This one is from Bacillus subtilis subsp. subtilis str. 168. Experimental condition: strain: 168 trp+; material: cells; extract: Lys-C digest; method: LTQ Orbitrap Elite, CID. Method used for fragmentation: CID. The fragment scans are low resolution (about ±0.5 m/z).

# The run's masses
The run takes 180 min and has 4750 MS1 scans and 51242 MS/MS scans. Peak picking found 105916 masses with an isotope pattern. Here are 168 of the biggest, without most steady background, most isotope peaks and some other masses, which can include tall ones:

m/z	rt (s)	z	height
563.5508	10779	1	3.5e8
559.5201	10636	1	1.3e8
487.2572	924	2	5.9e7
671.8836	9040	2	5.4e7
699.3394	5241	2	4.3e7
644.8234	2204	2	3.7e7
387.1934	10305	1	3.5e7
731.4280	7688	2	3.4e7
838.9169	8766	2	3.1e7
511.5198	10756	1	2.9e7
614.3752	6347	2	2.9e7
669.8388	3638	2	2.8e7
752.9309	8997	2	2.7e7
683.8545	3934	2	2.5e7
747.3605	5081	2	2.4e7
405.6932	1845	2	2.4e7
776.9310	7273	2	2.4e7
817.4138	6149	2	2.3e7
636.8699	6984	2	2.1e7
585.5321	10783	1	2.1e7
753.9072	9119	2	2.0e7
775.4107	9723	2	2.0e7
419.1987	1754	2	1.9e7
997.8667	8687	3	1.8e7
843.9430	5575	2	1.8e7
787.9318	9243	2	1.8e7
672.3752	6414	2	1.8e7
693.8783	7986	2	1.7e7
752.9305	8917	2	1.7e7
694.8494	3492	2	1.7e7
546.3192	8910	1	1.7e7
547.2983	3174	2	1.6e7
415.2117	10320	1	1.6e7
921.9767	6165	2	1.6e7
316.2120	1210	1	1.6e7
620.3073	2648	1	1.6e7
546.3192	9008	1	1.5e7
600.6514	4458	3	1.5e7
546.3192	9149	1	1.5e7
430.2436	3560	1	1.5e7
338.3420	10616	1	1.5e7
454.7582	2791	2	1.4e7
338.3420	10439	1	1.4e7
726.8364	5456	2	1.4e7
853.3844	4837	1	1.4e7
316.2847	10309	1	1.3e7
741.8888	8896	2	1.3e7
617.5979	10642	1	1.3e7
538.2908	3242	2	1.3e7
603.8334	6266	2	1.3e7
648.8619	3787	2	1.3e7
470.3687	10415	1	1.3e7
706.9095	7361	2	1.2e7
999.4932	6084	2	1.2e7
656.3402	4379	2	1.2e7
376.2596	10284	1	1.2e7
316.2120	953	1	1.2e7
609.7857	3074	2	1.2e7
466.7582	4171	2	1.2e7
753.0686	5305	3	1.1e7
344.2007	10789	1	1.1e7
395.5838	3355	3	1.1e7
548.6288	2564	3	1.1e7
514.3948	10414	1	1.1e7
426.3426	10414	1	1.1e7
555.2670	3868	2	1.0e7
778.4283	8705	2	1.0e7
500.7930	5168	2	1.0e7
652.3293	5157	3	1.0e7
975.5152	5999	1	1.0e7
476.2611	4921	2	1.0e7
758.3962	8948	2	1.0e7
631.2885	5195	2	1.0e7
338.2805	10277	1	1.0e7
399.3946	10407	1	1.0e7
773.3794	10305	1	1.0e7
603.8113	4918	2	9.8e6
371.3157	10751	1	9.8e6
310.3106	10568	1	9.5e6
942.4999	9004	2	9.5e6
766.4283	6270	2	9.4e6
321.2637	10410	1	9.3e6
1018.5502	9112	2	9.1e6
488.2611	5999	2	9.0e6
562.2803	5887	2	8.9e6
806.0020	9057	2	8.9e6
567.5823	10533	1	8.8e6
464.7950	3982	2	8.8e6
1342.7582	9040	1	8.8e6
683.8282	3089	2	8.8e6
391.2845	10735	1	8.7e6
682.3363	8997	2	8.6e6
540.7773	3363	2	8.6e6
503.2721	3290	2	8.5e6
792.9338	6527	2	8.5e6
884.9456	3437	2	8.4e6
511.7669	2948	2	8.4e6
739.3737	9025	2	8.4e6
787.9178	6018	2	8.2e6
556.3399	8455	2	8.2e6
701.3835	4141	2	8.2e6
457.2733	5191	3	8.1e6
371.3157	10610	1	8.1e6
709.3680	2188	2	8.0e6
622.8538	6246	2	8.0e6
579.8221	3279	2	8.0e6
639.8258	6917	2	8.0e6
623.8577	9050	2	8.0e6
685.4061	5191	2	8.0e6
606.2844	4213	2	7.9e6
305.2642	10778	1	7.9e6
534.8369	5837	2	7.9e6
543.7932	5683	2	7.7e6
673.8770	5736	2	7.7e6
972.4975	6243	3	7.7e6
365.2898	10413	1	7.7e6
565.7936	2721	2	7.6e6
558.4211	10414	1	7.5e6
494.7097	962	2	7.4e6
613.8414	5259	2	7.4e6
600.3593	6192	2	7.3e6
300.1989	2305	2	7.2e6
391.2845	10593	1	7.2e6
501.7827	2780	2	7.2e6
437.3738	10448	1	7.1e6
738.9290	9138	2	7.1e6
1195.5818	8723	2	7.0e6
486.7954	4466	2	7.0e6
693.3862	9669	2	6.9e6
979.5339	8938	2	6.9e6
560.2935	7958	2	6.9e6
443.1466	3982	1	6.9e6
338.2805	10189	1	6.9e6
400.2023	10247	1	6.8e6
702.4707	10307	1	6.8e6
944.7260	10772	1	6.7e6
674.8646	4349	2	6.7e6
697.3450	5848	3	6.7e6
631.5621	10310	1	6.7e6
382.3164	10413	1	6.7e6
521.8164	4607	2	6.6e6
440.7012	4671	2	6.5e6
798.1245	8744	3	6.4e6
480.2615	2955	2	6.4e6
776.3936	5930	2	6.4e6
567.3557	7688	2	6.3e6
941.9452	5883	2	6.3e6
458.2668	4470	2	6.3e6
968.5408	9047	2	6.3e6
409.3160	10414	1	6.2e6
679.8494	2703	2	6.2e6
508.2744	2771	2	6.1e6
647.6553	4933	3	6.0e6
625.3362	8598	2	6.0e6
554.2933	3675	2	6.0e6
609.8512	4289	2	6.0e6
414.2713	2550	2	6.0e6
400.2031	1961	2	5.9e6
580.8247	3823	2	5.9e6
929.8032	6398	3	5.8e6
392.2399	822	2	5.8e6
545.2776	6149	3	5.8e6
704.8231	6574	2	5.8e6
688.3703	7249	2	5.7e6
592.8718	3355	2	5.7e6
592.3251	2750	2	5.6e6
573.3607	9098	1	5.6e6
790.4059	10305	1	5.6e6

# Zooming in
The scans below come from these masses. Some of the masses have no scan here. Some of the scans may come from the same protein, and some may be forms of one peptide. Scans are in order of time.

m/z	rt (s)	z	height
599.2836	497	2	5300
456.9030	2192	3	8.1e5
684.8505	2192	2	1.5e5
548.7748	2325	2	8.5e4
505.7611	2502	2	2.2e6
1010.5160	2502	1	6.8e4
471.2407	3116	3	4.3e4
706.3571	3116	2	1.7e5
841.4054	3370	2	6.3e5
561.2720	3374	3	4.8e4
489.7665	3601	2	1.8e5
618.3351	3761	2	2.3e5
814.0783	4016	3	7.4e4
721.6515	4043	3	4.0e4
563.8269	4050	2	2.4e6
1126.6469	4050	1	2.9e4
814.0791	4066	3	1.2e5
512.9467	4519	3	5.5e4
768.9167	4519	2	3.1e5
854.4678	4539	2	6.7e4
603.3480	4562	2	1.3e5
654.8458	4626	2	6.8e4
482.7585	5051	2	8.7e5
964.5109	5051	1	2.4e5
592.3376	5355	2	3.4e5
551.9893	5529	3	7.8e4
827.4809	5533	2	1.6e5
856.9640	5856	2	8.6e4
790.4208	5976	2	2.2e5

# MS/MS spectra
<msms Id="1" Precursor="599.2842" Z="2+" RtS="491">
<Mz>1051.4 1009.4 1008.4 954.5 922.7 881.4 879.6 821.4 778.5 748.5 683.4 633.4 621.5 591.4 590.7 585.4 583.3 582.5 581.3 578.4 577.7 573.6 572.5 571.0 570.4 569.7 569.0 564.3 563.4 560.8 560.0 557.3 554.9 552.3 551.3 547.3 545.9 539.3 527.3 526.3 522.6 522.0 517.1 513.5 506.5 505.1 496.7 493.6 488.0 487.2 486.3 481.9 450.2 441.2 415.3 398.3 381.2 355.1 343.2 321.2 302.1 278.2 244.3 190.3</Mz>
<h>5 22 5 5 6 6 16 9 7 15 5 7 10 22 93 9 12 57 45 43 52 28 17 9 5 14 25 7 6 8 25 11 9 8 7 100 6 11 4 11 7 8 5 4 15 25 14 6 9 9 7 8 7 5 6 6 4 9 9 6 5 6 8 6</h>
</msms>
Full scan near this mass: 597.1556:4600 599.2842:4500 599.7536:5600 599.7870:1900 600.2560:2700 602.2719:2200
Plausible peptides:
1) TSSSSK[Carbamyl]AETEK, 85%
2) something unlisted, 15%
From: Uncharacterized protein YxkC (yxkC, P94356)
Ion assignments:
590.7  precursor-H2O²⁺
577.7  y5
1009.4  y9
748.5  y6
506.5  y4
621.5  b6
821.4  b8
450.2  b5
1051.4  b10

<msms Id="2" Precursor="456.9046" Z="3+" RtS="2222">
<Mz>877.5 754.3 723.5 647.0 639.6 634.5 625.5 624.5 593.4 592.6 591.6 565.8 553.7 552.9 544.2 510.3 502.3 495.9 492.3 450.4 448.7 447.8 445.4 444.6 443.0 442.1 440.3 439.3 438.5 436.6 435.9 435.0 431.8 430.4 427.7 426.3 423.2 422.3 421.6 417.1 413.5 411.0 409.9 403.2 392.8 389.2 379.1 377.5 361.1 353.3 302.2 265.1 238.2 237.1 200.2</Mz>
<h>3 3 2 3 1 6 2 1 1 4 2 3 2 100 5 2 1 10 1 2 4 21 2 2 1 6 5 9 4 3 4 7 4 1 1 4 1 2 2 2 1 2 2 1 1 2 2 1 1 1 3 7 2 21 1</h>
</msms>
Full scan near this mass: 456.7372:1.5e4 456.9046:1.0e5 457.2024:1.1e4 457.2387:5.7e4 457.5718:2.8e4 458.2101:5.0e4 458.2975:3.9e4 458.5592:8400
Plausible peptides:
1) TYNIGDTVKTEK, 99%
From: Uncharacterized protein YxkC (yxkC, P94356)
Ion assignments:
552.9  y10²⁺
237.1  a2
495.9  y9²⁺
439.3  y8²⁺
265.1  b2
634.5  y11²⁺
877.5  y8

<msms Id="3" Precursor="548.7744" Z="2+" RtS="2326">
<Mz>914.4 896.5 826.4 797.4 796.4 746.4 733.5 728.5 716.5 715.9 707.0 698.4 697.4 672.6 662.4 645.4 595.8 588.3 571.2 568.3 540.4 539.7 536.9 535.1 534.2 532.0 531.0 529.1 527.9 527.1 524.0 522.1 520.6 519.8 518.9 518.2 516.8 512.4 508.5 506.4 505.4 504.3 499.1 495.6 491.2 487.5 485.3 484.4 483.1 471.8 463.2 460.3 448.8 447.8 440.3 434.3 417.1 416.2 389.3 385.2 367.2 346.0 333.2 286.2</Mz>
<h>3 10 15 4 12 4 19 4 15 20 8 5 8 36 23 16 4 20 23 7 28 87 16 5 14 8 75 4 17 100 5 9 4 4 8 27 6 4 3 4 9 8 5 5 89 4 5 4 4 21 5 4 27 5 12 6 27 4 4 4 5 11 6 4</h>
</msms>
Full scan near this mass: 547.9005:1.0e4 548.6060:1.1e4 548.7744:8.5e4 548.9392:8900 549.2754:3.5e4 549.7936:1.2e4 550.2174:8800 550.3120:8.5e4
Plausible peptides:
1) EAYAK[Carbamyl]GTWK, 90%
From: Uncharacterized protein YxkC (yxkC, P94356)
Ion assignments:
491.2  y4
539.7  precursor-H2O²⁺
448.8  y7²⁺
417.1  b4-H2O or y3-NH3
662.4  y5
588.3  b5-H2O
733.5  y6
645.4  b6-H2O or y5-NH3
346.0  b3-H2O
896.5  y7
434.3  y3
333.2  y2
746.4  b7-H2O
416.2  y3-H2O

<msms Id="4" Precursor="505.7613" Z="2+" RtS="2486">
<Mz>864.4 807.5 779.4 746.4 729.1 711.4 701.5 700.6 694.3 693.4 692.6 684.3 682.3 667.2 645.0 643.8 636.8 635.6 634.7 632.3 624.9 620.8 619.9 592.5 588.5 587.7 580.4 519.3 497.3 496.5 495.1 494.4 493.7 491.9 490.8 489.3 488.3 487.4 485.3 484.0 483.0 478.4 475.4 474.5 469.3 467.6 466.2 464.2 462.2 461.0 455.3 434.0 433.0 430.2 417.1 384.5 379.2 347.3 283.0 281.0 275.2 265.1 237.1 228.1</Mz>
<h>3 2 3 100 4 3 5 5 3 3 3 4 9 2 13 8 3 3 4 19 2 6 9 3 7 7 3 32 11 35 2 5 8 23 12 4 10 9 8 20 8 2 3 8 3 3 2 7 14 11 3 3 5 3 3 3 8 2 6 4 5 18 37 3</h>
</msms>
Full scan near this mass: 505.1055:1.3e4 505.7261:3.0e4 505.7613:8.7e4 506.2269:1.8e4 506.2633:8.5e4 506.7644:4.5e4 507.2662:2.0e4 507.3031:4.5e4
Plausible peptides:
1) TYNIGDTVK, 99%
From: Uncharacterized protein YxkC (yxkC, P94356)
Ion assignments:
746.4  y7
237.1  a2
496.5  precursor-H2O²⁺
519.3  y5
632.3  y6
265.1  b2
462.2  y4
379.2  b3
464.2  a4
864.4  b8
228.1  y2-H2O
347.3  y3

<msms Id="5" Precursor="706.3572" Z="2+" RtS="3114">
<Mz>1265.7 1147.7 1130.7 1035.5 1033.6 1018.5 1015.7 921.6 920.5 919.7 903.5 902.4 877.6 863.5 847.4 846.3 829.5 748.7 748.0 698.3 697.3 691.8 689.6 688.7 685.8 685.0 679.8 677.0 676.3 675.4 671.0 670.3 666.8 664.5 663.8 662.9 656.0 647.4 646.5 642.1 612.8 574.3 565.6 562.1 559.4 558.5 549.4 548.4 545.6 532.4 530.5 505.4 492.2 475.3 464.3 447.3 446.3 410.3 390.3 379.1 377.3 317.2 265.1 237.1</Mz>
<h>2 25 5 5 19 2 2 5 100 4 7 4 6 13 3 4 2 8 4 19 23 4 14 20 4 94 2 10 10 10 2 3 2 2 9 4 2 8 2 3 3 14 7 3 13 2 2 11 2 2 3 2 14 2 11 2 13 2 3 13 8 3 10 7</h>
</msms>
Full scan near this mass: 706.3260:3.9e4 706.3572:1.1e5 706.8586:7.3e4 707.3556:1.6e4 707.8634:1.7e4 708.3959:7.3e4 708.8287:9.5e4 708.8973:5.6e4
Relative to scan 2, this peptide measures about 43.01 Da heavier. The peaks in common include that scan's b2. Moved by the same mass, divided by the ion's charge: scan 2's y8 to 920.5, y10²⁺ to 574.3, y11²⁺ to 656.0.
Plausible peptides:
1) TYNIGDTVK[Carbamyl]TEK, 90%
From: Uncharacterized protein YxkC (yxkC, P94356)
Ion assignments:
920.5  y8
1147.7  y10
697.3  precursor-H2O²⁺
1033.6  y9
492.2  b4
574.3  y10²⁺
379.1  b3
863.5  y7
464.3  a4
548.4  y4
265.1  b2
748.7  y6
647.4  y5
377.3  y3
237.1  a2
903.5  y8-NH3
921.6  y8 M+1
1130.7  y10-NH3
1035.5  b9
902.4  y8-H2O
549.4  b5
1265.7  b11
532.4  b5-NH3
1015.7  y9-H2O
656.0  y11²⁺
475.3  b4-NH3
1018.5  b9-NH3
664.5  b6
646.5  b6-H2O

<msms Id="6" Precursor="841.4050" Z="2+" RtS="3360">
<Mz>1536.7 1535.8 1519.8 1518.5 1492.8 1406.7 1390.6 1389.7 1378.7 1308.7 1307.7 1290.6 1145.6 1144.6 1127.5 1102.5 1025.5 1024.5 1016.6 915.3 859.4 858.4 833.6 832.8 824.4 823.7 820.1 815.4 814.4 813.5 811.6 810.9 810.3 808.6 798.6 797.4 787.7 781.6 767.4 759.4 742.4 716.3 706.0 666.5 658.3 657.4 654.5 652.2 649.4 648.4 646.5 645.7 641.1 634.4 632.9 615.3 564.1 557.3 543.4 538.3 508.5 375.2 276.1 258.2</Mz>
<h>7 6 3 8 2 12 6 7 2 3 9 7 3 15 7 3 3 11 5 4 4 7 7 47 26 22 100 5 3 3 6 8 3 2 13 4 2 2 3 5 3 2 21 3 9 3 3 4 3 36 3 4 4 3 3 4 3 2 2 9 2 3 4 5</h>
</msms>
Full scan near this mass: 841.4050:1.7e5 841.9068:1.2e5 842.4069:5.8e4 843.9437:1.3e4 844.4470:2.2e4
Plausible peptides:
1) [Carbamyl]-VEDRDTVGTQYVEK, 90%
From: Uncharacterized protein YxkC (yxkC, P94356)
Ion assignments:
832.8  precursor-H2O²⁺
648.4  y11²⁺
824.4  y7
706.0  y12²⁺
1144.6  b10
1406.7  b12
1024.5  y9
658.3  b5
1307.7  b11
538.3  y4
858.4  b7
1127.5  b10-NH3
1389.7  b12-NH3
1290.6  b11-NH3
1535.8  b13
1390.6  b12-NH3 M+1
258.2  y2-H2O
759.4  b6
1016.6  b9
276.1  y2
859.4  b7 M+1
1308.7  b11 M+1
742.4  b6-NH3
375.2  y3
1145.6  b10 M+1
1025.5  y9 M+1
767.4  y6
1378.7  a12

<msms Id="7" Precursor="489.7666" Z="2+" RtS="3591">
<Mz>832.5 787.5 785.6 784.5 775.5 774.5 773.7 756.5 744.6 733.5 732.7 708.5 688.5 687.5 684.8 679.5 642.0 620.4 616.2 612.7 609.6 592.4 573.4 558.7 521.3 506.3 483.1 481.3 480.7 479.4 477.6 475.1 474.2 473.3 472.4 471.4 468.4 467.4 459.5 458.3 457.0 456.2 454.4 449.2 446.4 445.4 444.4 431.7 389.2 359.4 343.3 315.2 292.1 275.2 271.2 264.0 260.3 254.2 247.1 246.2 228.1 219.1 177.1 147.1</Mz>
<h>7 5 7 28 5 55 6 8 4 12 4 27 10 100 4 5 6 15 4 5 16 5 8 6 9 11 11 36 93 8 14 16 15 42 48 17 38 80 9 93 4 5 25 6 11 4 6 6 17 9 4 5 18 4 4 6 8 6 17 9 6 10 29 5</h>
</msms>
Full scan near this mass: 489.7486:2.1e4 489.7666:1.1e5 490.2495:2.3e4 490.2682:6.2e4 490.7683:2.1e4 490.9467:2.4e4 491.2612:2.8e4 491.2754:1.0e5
Plausible peptides:
1) [Carbamidomethyl]-FSNDVIVK, 85%
2) something unlisted, 15%
From: Uncharacterized protein YxkC (yxkC, P94356)
Ion assignments:
687.5  y6
458.3  y4
480.7  precursor-H2O²⁺
774.5  y7
177.1  a1
292.1  b2
389.2  b3-NH3
620.4  b5
733.5  b6
688.5  y6 M+1
459.5  y4 M+1
521.3  b4
246.2  y2
359.4  y3
756.5  y7-H2O
573.4  y5
832.5  b7
228.1  y2-H2O
147.1  y1
775.5  y7 M+1

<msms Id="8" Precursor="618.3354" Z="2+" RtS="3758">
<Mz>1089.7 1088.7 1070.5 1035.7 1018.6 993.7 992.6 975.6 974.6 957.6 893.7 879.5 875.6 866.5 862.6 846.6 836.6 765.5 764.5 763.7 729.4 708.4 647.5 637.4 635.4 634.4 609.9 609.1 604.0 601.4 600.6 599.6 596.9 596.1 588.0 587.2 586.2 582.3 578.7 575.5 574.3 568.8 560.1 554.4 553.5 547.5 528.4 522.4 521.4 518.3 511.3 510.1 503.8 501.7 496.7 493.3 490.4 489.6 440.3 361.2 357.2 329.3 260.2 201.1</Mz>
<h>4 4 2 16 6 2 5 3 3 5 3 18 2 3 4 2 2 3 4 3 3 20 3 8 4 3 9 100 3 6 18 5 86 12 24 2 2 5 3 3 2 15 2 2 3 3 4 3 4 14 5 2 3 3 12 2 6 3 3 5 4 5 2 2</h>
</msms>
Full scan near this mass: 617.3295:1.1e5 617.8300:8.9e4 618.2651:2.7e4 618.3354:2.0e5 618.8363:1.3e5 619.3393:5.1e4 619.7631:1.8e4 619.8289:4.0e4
Plausible peptides:
1) VTGVK[Carbamyl]AFEVDK, 90%
From: Uncharacterized protein YxkC (yxkC, P94356)
Ion assignments:
609.1  precursor-H2O²⁺
708.4  y6
879.5  y7
1035.7  y9
568.8  y10²⁺
518.3  y9²⁺
637.4  y5
1018.6  y9-NH3
490.4  y4
511.3  b5-NH3
599.6  b6
957.6  b9-NH3
582.3  b6-NH3
361.2  y3
329.3  a4
862.6  y7-NH3
528.4  b5
1089.7  b10
974.6  b9
440.3  y7²⁺
729.4  b7-NH3
201.1  b2
875.6  b8

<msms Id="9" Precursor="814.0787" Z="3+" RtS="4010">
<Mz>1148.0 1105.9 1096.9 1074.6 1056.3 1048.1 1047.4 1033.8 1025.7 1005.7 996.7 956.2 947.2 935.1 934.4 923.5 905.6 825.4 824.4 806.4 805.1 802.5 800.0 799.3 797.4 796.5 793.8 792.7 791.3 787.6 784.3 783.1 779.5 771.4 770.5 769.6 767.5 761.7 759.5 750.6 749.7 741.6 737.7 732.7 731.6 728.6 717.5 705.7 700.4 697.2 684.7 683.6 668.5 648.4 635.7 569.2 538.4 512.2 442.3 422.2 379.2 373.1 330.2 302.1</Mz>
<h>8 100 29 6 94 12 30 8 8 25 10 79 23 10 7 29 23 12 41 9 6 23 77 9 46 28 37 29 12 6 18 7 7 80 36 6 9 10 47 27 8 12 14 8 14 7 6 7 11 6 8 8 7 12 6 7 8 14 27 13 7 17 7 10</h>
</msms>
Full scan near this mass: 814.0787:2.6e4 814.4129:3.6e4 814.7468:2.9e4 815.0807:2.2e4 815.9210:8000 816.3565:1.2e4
Compared with scan 6, this peptide measures about 758.42 Da heavier. The peaks in common include that scan's y4, y6 and y7.
Plausible peptides:
1) TEVTVTK[Carbamyl]VEDRDTVGTQYVEK, 90%
From: Uncharacterized protein YxkC (yxkC, P94356)
Ion assignments:
1105.9  y19²⁺
1056.3  y18²⁺
956.2  y16²⁺
800.0  b14-H2O²⁺
759.5  b13²⁺
824.4  y7
770.5  y13²⁺
923.5  y8
1005.7  y17²⁺
947.2  y16-H2O²⁺
905.6  y15²⁺
802.5  b7
737.7  y19³⁺
512.2  b5-H2O
825.4  y7 M+1
648.4  y11²⁺ or y5-H2O
302.1  a3
996.7  y17-H2O²⁺
806.4  y7-H2O
767.5  y6
1033.8  b18²⁺
538.4  y4
330.2  b3

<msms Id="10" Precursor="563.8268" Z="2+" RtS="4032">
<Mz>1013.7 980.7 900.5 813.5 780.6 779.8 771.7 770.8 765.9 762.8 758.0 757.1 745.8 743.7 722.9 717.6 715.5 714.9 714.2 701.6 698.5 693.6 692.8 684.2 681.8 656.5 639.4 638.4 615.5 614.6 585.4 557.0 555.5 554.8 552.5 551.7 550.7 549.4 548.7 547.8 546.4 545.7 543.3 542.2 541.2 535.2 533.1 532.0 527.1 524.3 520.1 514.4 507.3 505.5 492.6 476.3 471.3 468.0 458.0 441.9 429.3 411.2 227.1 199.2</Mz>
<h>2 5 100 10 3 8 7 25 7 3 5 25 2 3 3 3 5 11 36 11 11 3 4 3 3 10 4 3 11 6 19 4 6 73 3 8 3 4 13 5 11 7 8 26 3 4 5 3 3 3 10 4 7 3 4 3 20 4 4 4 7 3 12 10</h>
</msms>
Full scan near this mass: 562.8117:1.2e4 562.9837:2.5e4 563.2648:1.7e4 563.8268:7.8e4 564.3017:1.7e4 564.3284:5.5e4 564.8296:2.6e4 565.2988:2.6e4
Plausible peptides:
1) ILSDLNPNIK, 99%
From: Uncharacterized protein YxkC (yxkC, P94356)
Ion assignments:
900.5  y8
554.8  precursor-H2O²⁺
471.3  y4
585.4  y5
227.1  b2
698.5  y6
656.5  b6
199.2  a2
813.5  y7
507.3  y9²⁺
429.3  b4
980.7  b9
639.4  b6-NH3
524.3  b5-H2O
411.2  b4-H2O
638.4  b6-H2O
1013.7  y9

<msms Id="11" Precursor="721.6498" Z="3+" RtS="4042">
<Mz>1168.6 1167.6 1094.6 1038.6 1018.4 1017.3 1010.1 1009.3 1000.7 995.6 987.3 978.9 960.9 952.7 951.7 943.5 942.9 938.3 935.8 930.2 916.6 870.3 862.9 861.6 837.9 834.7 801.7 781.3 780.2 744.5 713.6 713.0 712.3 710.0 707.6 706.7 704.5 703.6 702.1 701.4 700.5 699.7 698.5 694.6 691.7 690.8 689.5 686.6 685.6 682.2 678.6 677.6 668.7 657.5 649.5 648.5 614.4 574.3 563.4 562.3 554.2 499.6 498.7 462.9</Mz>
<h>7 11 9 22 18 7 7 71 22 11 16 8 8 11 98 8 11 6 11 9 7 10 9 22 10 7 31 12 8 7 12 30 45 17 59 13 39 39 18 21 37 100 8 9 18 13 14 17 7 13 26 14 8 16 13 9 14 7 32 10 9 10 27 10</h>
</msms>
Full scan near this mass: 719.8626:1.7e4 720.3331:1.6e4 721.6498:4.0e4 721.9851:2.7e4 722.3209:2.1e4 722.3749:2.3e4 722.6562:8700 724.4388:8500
Plausible peptides:
1) [Carbamyl]-SYMTQRLDEYRDGNEDK, 80%
2) something unlisted, 20%
From: Formyltetrahydrofolate deformylase (purU, O34990), if the peptide is right
Ion assignments:
951.7  b15²⁺
1009.3  b16²⁺
563.4  y9²⁺
801.7  b12²⁺
498.7  y8²⁺
678.6  y16³⁺
1038.6  b8
677.6  y11²⁺
1167.6  b9
935.8  y15²⁺
562.3  y5
870.3  y14²⁺
1168.6  b9 M+1
1017.3  y16²⁺

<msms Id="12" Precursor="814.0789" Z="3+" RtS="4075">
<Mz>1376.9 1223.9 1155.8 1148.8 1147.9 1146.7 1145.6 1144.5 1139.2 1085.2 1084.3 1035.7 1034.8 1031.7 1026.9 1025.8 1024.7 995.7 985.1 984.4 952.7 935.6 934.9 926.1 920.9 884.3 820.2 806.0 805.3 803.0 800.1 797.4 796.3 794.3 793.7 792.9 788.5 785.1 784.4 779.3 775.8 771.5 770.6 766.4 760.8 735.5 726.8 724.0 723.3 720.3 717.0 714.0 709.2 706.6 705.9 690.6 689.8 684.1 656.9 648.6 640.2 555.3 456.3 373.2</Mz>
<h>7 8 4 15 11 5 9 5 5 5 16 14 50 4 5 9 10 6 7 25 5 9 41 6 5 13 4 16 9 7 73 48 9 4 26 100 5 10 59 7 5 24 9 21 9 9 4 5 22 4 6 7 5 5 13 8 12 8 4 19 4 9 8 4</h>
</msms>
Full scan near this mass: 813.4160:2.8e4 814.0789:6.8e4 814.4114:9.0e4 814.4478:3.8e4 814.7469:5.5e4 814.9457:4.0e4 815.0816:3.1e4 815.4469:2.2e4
Plausible peptides:
1) [Carbamyl]-TEVTVTKVEDRDTVGTQYVEK, 85%
2) something unlisted, 15%
From: Uncharacterized protein YxkC (yxkC, P94356)
Ion assignments:
800.1  b14-H2O²⁺
784.4  b7-H2O
1034.8  y18²⁺
934.9  y16²⁺
984.4  y17²⁺
723.3  y19³⁺
766.4  y20³⁺
648.6  y11²⁺
1084.3  y19²⁺
1148.8  y20²⁺
884.3  y15²⁺
705.9  y12²⁺
1147.9  b20²⁺
1024.7  b18-H2O²⁺ or y9
770.6  y13²⁺
1145.6  b10
555.3  b5-H2O
456.3  b4-H2O
709.2  b12²⁺
1146.7  b10 M+1
373.2  b3
820.2  y14²⁺

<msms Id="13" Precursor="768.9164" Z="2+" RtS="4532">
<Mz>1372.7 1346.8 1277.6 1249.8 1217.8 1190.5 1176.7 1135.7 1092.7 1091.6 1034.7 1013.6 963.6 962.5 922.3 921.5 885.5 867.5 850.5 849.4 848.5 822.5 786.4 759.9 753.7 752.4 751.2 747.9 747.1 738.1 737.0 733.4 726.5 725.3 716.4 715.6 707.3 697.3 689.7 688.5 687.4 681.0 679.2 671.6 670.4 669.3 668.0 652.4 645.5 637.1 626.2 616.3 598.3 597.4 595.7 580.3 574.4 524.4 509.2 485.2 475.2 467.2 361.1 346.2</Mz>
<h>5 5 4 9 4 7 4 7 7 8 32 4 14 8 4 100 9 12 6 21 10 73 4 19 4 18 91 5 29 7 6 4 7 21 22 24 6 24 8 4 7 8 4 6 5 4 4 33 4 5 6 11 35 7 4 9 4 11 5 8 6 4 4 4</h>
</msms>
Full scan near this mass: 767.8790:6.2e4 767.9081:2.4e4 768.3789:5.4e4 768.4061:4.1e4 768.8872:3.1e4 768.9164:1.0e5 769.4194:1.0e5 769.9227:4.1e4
Plausible peptides:
1) ASEGGTIVAVQYTIK, 99%
From: Uncharacterized protein YxkC (yxkC, P94356)
Ion assignments:
921.5  y8
822.5  y7
598.3  b7-H2O
652.4  y5
1034.7  y9
759.9  precursor-H2O²⁺
867.5  b10-H2O
616.3  b7
524.4  y4
885.5  b10
1249.8  y12
485.2  b6-H2O
687.4  a8
1135.7  y10
475.2  a6
1372.7  b14-H2O
786.4  b9
1176.7  b12
361.1  y3
1013.6  b11
1277.6  b13

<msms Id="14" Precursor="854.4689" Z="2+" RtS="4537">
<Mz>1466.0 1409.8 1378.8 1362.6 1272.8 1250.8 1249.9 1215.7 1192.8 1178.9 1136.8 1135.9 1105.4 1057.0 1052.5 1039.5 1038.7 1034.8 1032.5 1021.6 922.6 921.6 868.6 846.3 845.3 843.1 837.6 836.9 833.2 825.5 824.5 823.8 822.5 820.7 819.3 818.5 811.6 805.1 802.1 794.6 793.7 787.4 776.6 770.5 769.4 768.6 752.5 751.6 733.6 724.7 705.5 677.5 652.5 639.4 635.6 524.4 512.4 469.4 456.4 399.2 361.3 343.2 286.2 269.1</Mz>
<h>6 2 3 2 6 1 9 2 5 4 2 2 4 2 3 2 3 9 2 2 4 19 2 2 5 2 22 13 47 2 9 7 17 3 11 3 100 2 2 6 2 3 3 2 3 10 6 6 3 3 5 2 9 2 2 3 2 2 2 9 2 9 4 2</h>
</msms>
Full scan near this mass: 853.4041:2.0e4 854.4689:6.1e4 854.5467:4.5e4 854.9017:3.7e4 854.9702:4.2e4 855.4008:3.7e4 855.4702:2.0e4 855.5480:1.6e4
Compared with scan 13, this peptide measures about 171.11 Da heavier. Shared peaks include that scan's y3, y4, y5, y7, y8, y9, y10 and y12. Shifted by that mass: that scan's b7 to 787.4 (b8 here).
Plausible peptides:
1) [Carbamyl]-KASEGGTIVAVQYTIK, 75%
2) K[Carbamyl]ASEGGTIVAVQYTIK, 15%
These differ only in where the modification sits.
From: Uncharacterized protein YxkC (yxkC, P94356)
Ion assignments (best match):
921.6  y8
822.5  y7
1249.9  y12
652.5  y5
343.2  y3-H2O
1034.8  y9
1466.0  y14
751.6  y6
1192.8  y11
922.6  y8 M+1
787.4  b8
1038.7  b11-H2O
524.4  y4
1378.8  y13
1135.9  y10
868.6  b9-H2O
1039.5  b11-H2O M+1
1136.8  y10 M+1
361.3  y3
1250.8  y12 M+1

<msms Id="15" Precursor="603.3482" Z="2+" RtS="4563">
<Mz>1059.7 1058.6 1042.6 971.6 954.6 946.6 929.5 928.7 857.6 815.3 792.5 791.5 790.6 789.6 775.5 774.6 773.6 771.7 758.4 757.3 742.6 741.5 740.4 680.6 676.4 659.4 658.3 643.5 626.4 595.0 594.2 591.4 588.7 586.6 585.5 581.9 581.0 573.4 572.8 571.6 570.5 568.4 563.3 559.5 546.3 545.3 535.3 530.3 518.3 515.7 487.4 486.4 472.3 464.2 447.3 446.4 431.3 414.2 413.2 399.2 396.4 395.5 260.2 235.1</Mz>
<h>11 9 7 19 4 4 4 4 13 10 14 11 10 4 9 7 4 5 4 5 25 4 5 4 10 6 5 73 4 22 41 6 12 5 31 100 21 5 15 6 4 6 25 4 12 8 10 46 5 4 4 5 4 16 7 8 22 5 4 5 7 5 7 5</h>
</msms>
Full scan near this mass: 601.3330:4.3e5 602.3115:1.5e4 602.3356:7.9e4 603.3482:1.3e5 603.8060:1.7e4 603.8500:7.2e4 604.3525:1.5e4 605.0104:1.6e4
Plausible peptides:
1) FSNDVIVK[Carbamyl]IK, 90%
From: Uncharacterized protein YxkC (yxkC, P94356)
Ion assignments:
643.5  y5
594.2  precursor-H2O²⁺
563.3  b5
742.6  y6
431.3  y3
971.6  y8
464.2  b4
857.6  y7
546.3  b5-NH3
1059.7  b9
676.4  b6
535.3  a5
775.5  b7
1058.6  y9
545.3  b5-H2O
260.2  y2
1042.6  b9-NH3
659.4  b6-NH3
486.4  y8²⁺
235.1  b2
414.2  y3-NH3
658.3  b6-H2O
757.3  b7-H2O
929.5  b8-NH3
946.6  b8
626.4  y5-NH3
954.6  y8-NH3

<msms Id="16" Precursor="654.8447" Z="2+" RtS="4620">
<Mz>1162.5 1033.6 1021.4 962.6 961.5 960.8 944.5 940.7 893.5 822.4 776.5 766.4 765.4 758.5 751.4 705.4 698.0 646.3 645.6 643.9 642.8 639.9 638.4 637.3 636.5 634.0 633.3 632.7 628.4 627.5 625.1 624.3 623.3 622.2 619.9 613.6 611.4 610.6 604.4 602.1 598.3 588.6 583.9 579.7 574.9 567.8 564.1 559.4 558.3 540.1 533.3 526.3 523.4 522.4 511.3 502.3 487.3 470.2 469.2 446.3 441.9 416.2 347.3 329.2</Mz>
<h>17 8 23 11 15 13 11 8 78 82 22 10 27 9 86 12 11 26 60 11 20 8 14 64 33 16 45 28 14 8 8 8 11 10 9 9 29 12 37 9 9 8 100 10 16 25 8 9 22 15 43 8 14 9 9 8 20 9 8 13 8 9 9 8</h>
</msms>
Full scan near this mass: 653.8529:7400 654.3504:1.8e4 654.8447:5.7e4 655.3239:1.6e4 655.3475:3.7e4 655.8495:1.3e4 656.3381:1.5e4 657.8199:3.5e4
Plausible peptides:
1) SSLQAAFASVAEK, 99%
From: Formyltetrahydrofolate deformylase (purU, O34990)
Ion assignments:
751.4  y7
822.4  y8
893.5  y9
645.6  precursor-H2O²⁺
533.3  y5
604.4  y6
611.4  y12²⁺
567.8  y11²⁺
1021.4  y10
558.3  b6
487.3  b5
1162.5  b12
446.3  y4
705.4  b7
944.5  b10-H2O
416.2  b4
347.3  y3
559.4  b6 M+1
470.2  b5-NH3
511.3  y10²⁺
329.2  y3-H2O
469.2  b5-H2O
1033.6  b11
502.3  y10-H2O²⁺

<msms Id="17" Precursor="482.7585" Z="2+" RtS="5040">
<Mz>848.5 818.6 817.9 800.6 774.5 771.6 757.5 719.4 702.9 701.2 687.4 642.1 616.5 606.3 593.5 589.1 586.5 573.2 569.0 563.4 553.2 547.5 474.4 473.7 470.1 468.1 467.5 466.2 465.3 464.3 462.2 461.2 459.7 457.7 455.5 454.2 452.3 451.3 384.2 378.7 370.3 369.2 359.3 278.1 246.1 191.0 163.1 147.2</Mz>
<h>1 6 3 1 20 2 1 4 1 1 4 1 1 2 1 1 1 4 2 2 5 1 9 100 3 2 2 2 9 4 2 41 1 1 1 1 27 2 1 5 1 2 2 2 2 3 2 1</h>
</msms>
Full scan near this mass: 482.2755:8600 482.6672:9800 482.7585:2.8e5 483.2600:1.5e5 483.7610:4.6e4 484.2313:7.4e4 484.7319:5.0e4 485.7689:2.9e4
Against scan 7, the neutral mass is about 14.02 Da lighter. The peaks in common include that scan's y2, y3, y5, y6 and y7. Moved by the same mass: that scan's b6 to 719.4, b7 to 818.6.
Plausible peptides:
1) [Carbamyl]-FSNDVIVK, 85%
2) something unlisted, 15%
From: Uncharacterized protein YxkC (yxkC, P94356)
Ion assignments:
473.7  precursor-H2O²⁺
774.5  y7
818.6  b7
378.7  y7-H2O²⁺
719.4  b6
687.4  y6
573.2  y5
191.0  b1
359.3  y3
246.1  y2

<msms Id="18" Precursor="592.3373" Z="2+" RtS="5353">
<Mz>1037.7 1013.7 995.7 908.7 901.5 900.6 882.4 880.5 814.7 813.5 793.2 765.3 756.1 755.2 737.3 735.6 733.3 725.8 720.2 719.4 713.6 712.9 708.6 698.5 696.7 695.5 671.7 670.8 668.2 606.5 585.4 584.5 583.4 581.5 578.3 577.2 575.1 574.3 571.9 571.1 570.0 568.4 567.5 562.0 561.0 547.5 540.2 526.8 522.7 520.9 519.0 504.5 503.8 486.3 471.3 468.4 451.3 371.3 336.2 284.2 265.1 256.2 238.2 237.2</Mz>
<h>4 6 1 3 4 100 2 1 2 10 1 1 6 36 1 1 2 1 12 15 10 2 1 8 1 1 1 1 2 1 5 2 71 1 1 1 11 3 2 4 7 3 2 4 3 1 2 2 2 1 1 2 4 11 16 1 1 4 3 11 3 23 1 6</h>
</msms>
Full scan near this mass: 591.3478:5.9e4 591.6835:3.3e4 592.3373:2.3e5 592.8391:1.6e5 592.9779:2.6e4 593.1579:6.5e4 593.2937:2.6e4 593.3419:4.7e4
Relative to scan 10, this peptide measures about 57.02 Da heavier. The peaks in common include scan 10's y4, y5, y6, y7, y8 and y9. Moved by the same mass: that scan's b2 to 284.2, b4 to 486.3, b6 to 713.6, b9 to 1037.7.
Plausible peptides:
1) [Carbamidomethyl]-ILSDLNPNIK, 85%
2) something unlisted, 15%
From: Uncharacterized protein YxkC (yxkC, P94356)
Ion assignments:
900.6  y8
583.4  precursor-H2O²⁺
256.2  a2
471.3  y4
284.2  b2
486.3  b4
813.5  y7
713.6  b6
698.5  y6
1013.7  y9
585.4  y5
1037.7  b9
371.3  b3
901.5  y8 M+1
568.4  y5-NH3

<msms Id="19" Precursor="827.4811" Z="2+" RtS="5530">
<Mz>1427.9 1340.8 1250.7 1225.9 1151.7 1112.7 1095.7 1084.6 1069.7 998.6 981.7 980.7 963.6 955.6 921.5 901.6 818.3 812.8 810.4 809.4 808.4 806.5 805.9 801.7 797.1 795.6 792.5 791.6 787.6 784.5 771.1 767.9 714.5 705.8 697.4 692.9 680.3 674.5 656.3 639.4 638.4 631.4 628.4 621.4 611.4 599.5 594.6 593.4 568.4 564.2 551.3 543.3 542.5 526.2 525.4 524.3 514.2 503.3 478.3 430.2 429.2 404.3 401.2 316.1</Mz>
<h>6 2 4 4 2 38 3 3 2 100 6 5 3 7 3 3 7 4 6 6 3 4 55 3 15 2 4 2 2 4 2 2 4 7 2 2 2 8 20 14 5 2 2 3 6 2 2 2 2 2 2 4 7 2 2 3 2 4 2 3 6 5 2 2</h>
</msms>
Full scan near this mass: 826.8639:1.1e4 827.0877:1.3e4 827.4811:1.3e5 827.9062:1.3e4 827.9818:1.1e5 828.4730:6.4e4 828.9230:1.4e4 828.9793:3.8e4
Relative to scan 10, this peptide measures about 527.31 Da heavier. The peaks in common include scan 10's b4 and b6. Shifted by that mass: scan 10's y4 to 998.6 (y9 here), y5 to 1112.7 (y10 here), y6 to 1225.9 (y11 here), y8 to 1427.9 (y13 here).
Plausible peptides:
1) ILSDLNPNIK[Carbamyl]VTGVK, 90%
From: Uncharacterized protein YxkC (yxkC, P94356)
Ion assignments:
998.6  y9
1112.7  y10
656.3  b6
639.4  b6-NH3
674.5  y6
542.5  b5
429.2  b4
1427.9  y13
981.7  y9-NH3
404.3  y4
638.4  b6-H2O
1225.9  y11
714.5  y13²⁺
503.3  y5
1250.7  b11
901.6  y8
1095.7  y10-NH3
524.3  b5-H2O
963.6  b9-NH3
430.2  b4 M+1
514.2  a5
401.2  a4
1151.7  b10

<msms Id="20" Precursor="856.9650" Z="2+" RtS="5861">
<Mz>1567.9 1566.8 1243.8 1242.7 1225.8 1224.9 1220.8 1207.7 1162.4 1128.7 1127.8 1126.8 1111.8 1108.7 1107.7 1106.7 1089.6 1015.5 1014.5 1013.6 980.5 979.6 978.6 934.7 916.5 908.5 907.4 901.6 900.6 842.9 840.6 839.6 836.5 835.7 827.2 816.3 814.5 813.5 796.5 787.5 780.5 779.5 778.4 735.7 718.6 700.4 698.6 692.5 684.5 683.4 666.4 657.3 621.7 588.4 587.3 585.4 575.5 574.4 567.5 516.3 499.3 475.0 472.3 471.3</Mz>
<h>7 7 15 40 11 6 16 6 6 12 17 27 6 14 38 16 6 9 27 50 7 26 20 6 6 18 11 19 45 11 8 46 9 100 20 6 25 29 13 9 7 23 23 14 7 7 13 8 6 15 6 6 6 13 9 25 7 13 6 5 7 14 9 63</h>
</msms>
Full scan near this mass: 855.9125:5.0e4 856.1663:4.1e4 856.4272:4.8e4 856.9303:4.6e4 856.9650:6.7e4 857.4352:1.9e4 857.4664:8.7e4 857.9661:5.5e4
Relative to scan 18, this peptide measures about 529.26 Da heavier. The peaks in common include that scan's y4, y5, y6, y8 and y9. Shifted by that mass: scan 18's b6 to 1242.7 (b11 here), b9 to 1566.8 (b14 here).
Plausible peptides:
1) VDNSK[Carbamyl]ILSDLNPNIK, 70%
2) [Carbamyl]-VDNSKILSDLNPNIK, 20%
These differ only in where the modification sits.
From: Uncharacterized protein YxkC (yxkC, P94356)
Ion assignments (best match):
471.3  y4
1013.6  y9
900.6  y8
1242.7  b11
813.5  y7 or b7
1126.8  y10
1014.5  y9 M+1
585.4  y5
901.6  y8 M+1
1127.8  y10 M+1
1243.8  b11 M+1
683.4  b6-NH3
698.6  y6
796.5  b7-NH3 or y7-NH3
472.3  y4 M+1
587.3  b5
1567.9  b14 M+1
700.4  b6
1566.8  b14
684.5  b6-NH3 M+1
567.5  y5-H2O

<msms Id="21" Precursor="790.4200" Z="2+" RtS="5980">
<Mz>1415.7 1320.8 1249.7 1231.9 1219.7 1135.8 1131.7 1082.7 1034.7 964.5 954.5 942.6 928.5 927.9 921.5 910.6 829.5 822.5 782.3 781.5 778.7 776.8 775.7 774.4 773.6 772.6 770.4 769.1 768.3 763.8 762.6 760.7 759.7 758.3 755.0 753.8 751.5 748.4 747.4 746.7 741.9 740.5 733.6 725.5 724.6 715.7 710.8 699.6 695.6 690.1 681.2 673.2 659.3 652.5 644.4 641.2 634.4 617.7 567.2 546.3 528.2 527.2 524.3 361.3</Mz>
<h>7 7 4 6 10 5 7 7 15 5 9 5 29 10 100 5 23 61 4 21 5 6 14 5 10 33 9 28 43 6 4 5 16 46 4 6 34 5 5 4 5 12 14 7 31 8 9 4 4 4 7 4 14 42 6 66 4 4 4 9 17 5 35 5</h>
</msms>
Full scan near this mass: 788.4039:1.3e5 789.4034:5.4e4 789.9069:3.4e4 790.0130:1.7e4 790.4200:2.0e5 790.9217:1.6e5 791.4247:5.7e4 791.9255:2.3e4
Relative to scan 13, the neutral mass is about 43.01 Da heavier. Recurring here: that scan's y3, y4, y5, y7, y8, y9, y10 and y12. Shifted by that mass: scan 13's b7 to 659.3, b9 to 829.5, b10 to 928.5, b12 to 1219.7, b13 to 1320.8.
Plausible peptides:
1) [Carbamyl]-ASEGGTIVAVQYTIK, 85%
2) something unlisted, 15%
From: Uncharacterized protein YxkC (yxkC, P94356)
Ion assignments:
921.5  y8
641.2  b7-H2O
822.5  y7
758.3  b8
652.5  y5
524.3  y4
751.5  y6
724.6  y14-H2O²⁺
928.5  b10
829.5  b9
781.5  precursor-H2O²⁺
528.2  b6-H2O
1034.7  y9
733.6  y14²⁺
659.3  b7
740.5  b8-H2O
1219.7  b12
546.3  b6
1320.8  b13
1415.7  b14-H2O
1231.9  y12-H2O
910.6  b10-H2O
1135.8  y10
361.3  y3
634.4  y5-H2O
1249.7  y12
690.1  y13²⁺

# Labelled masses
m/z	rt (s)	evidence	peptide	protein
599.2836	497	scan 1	TSSSSK[Carbamyl]AETEK	yxkC
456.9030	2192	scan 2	TYNIGDTVKTEK	yxkC
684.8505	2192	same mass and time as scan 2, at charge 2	TYNIGDTVKTEK	yxkC
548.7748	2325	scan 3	EAYAK[Carbamyl]GTWK	yxkC
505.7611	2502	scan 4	TYNIGDTVK	yxkC
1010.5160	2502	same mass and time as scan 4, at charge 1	TYNIGDTVK	yxkC
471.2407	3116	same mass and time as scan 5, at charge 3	TYNIGDTVK[Carbamyl]TEK	yxkC
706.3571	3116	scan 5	TYNIGDTVK[Carbamyl]TEK	yxkC
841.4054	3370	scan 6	[Carbamyl]-VEDRDTVGTQYVEK	yxkC
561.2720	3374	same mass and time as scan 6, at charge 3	[Carbamyl]-VEDRDTVGTQYVEK	yxkC
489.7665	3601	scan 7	[Carbamidomethyl]-FSNDVIVK	yxkC
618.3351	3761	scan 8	VTGVK[Carbamyl]AFEVDK	yxkC
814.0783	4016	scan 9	TEVTVTK[Carbamyl]VEDRDTVGTQYVEK	yxkC
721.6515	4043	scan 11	[Carbamyl]-SYMTQRLDEYRDGNEDK (uncertain)	purU, if the peptide is right
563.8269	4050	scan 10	ILSDLNPNIK	yxkC
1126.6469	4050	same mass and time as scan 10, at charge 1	ILSDLNPNIK	yxkC
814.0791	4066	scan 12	[Carbamyl]-TEVTVTKVEDRDTVGTQYVEK	yxkC
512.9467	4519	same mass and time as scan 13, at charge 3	ASEGGTIVAVQYTIK	yxkC
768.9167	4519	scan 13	ASEGGTIVAVQYTIK	yxkC
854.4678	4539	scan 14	[Carbamyl]-KASEGGTIVAVQYTIK (site uncertain)	yxkC
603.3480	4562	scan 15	FSNDVIVK[Carbamyl]IK	yxkC
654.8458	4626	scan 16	SSLQAAFASVAEK	purU
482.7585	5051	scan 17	[Carbamyl]-FSNDVIVK	yxkC
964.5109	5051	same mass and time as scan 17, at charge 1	[Carbamyl]-FSNDVIVK	yxkC
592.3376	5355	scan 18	[Carbamidomethyl]-ILSDLNPNIK	yxkC
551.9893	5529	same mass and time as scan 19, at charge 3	ILSDLNPNIK[Carbamyl]VTGVK	yxkC
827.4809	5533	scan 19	ILSDLNPNIK[Carbamyl]VTGVK	yxkC
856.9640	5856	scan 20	VDNSK[Carbamyl]ILSDLNPNIK (site uncertain)	yxkC
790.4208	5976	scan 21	[Carbamyl]-ASEGGTIVAVQYTIK	yxkC

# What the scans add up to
- Scans 1, 2, 3, 4, 5, 6, 7, 8, 9, 10, 12, 13, 14, 15, 17, 18, 19, 20 and 21: 14 peptides of Uncharacterized protein YxkC (yxkC, P94356). These scans cover residues 34-93, 134-168 and 171-180 of its 180 residues.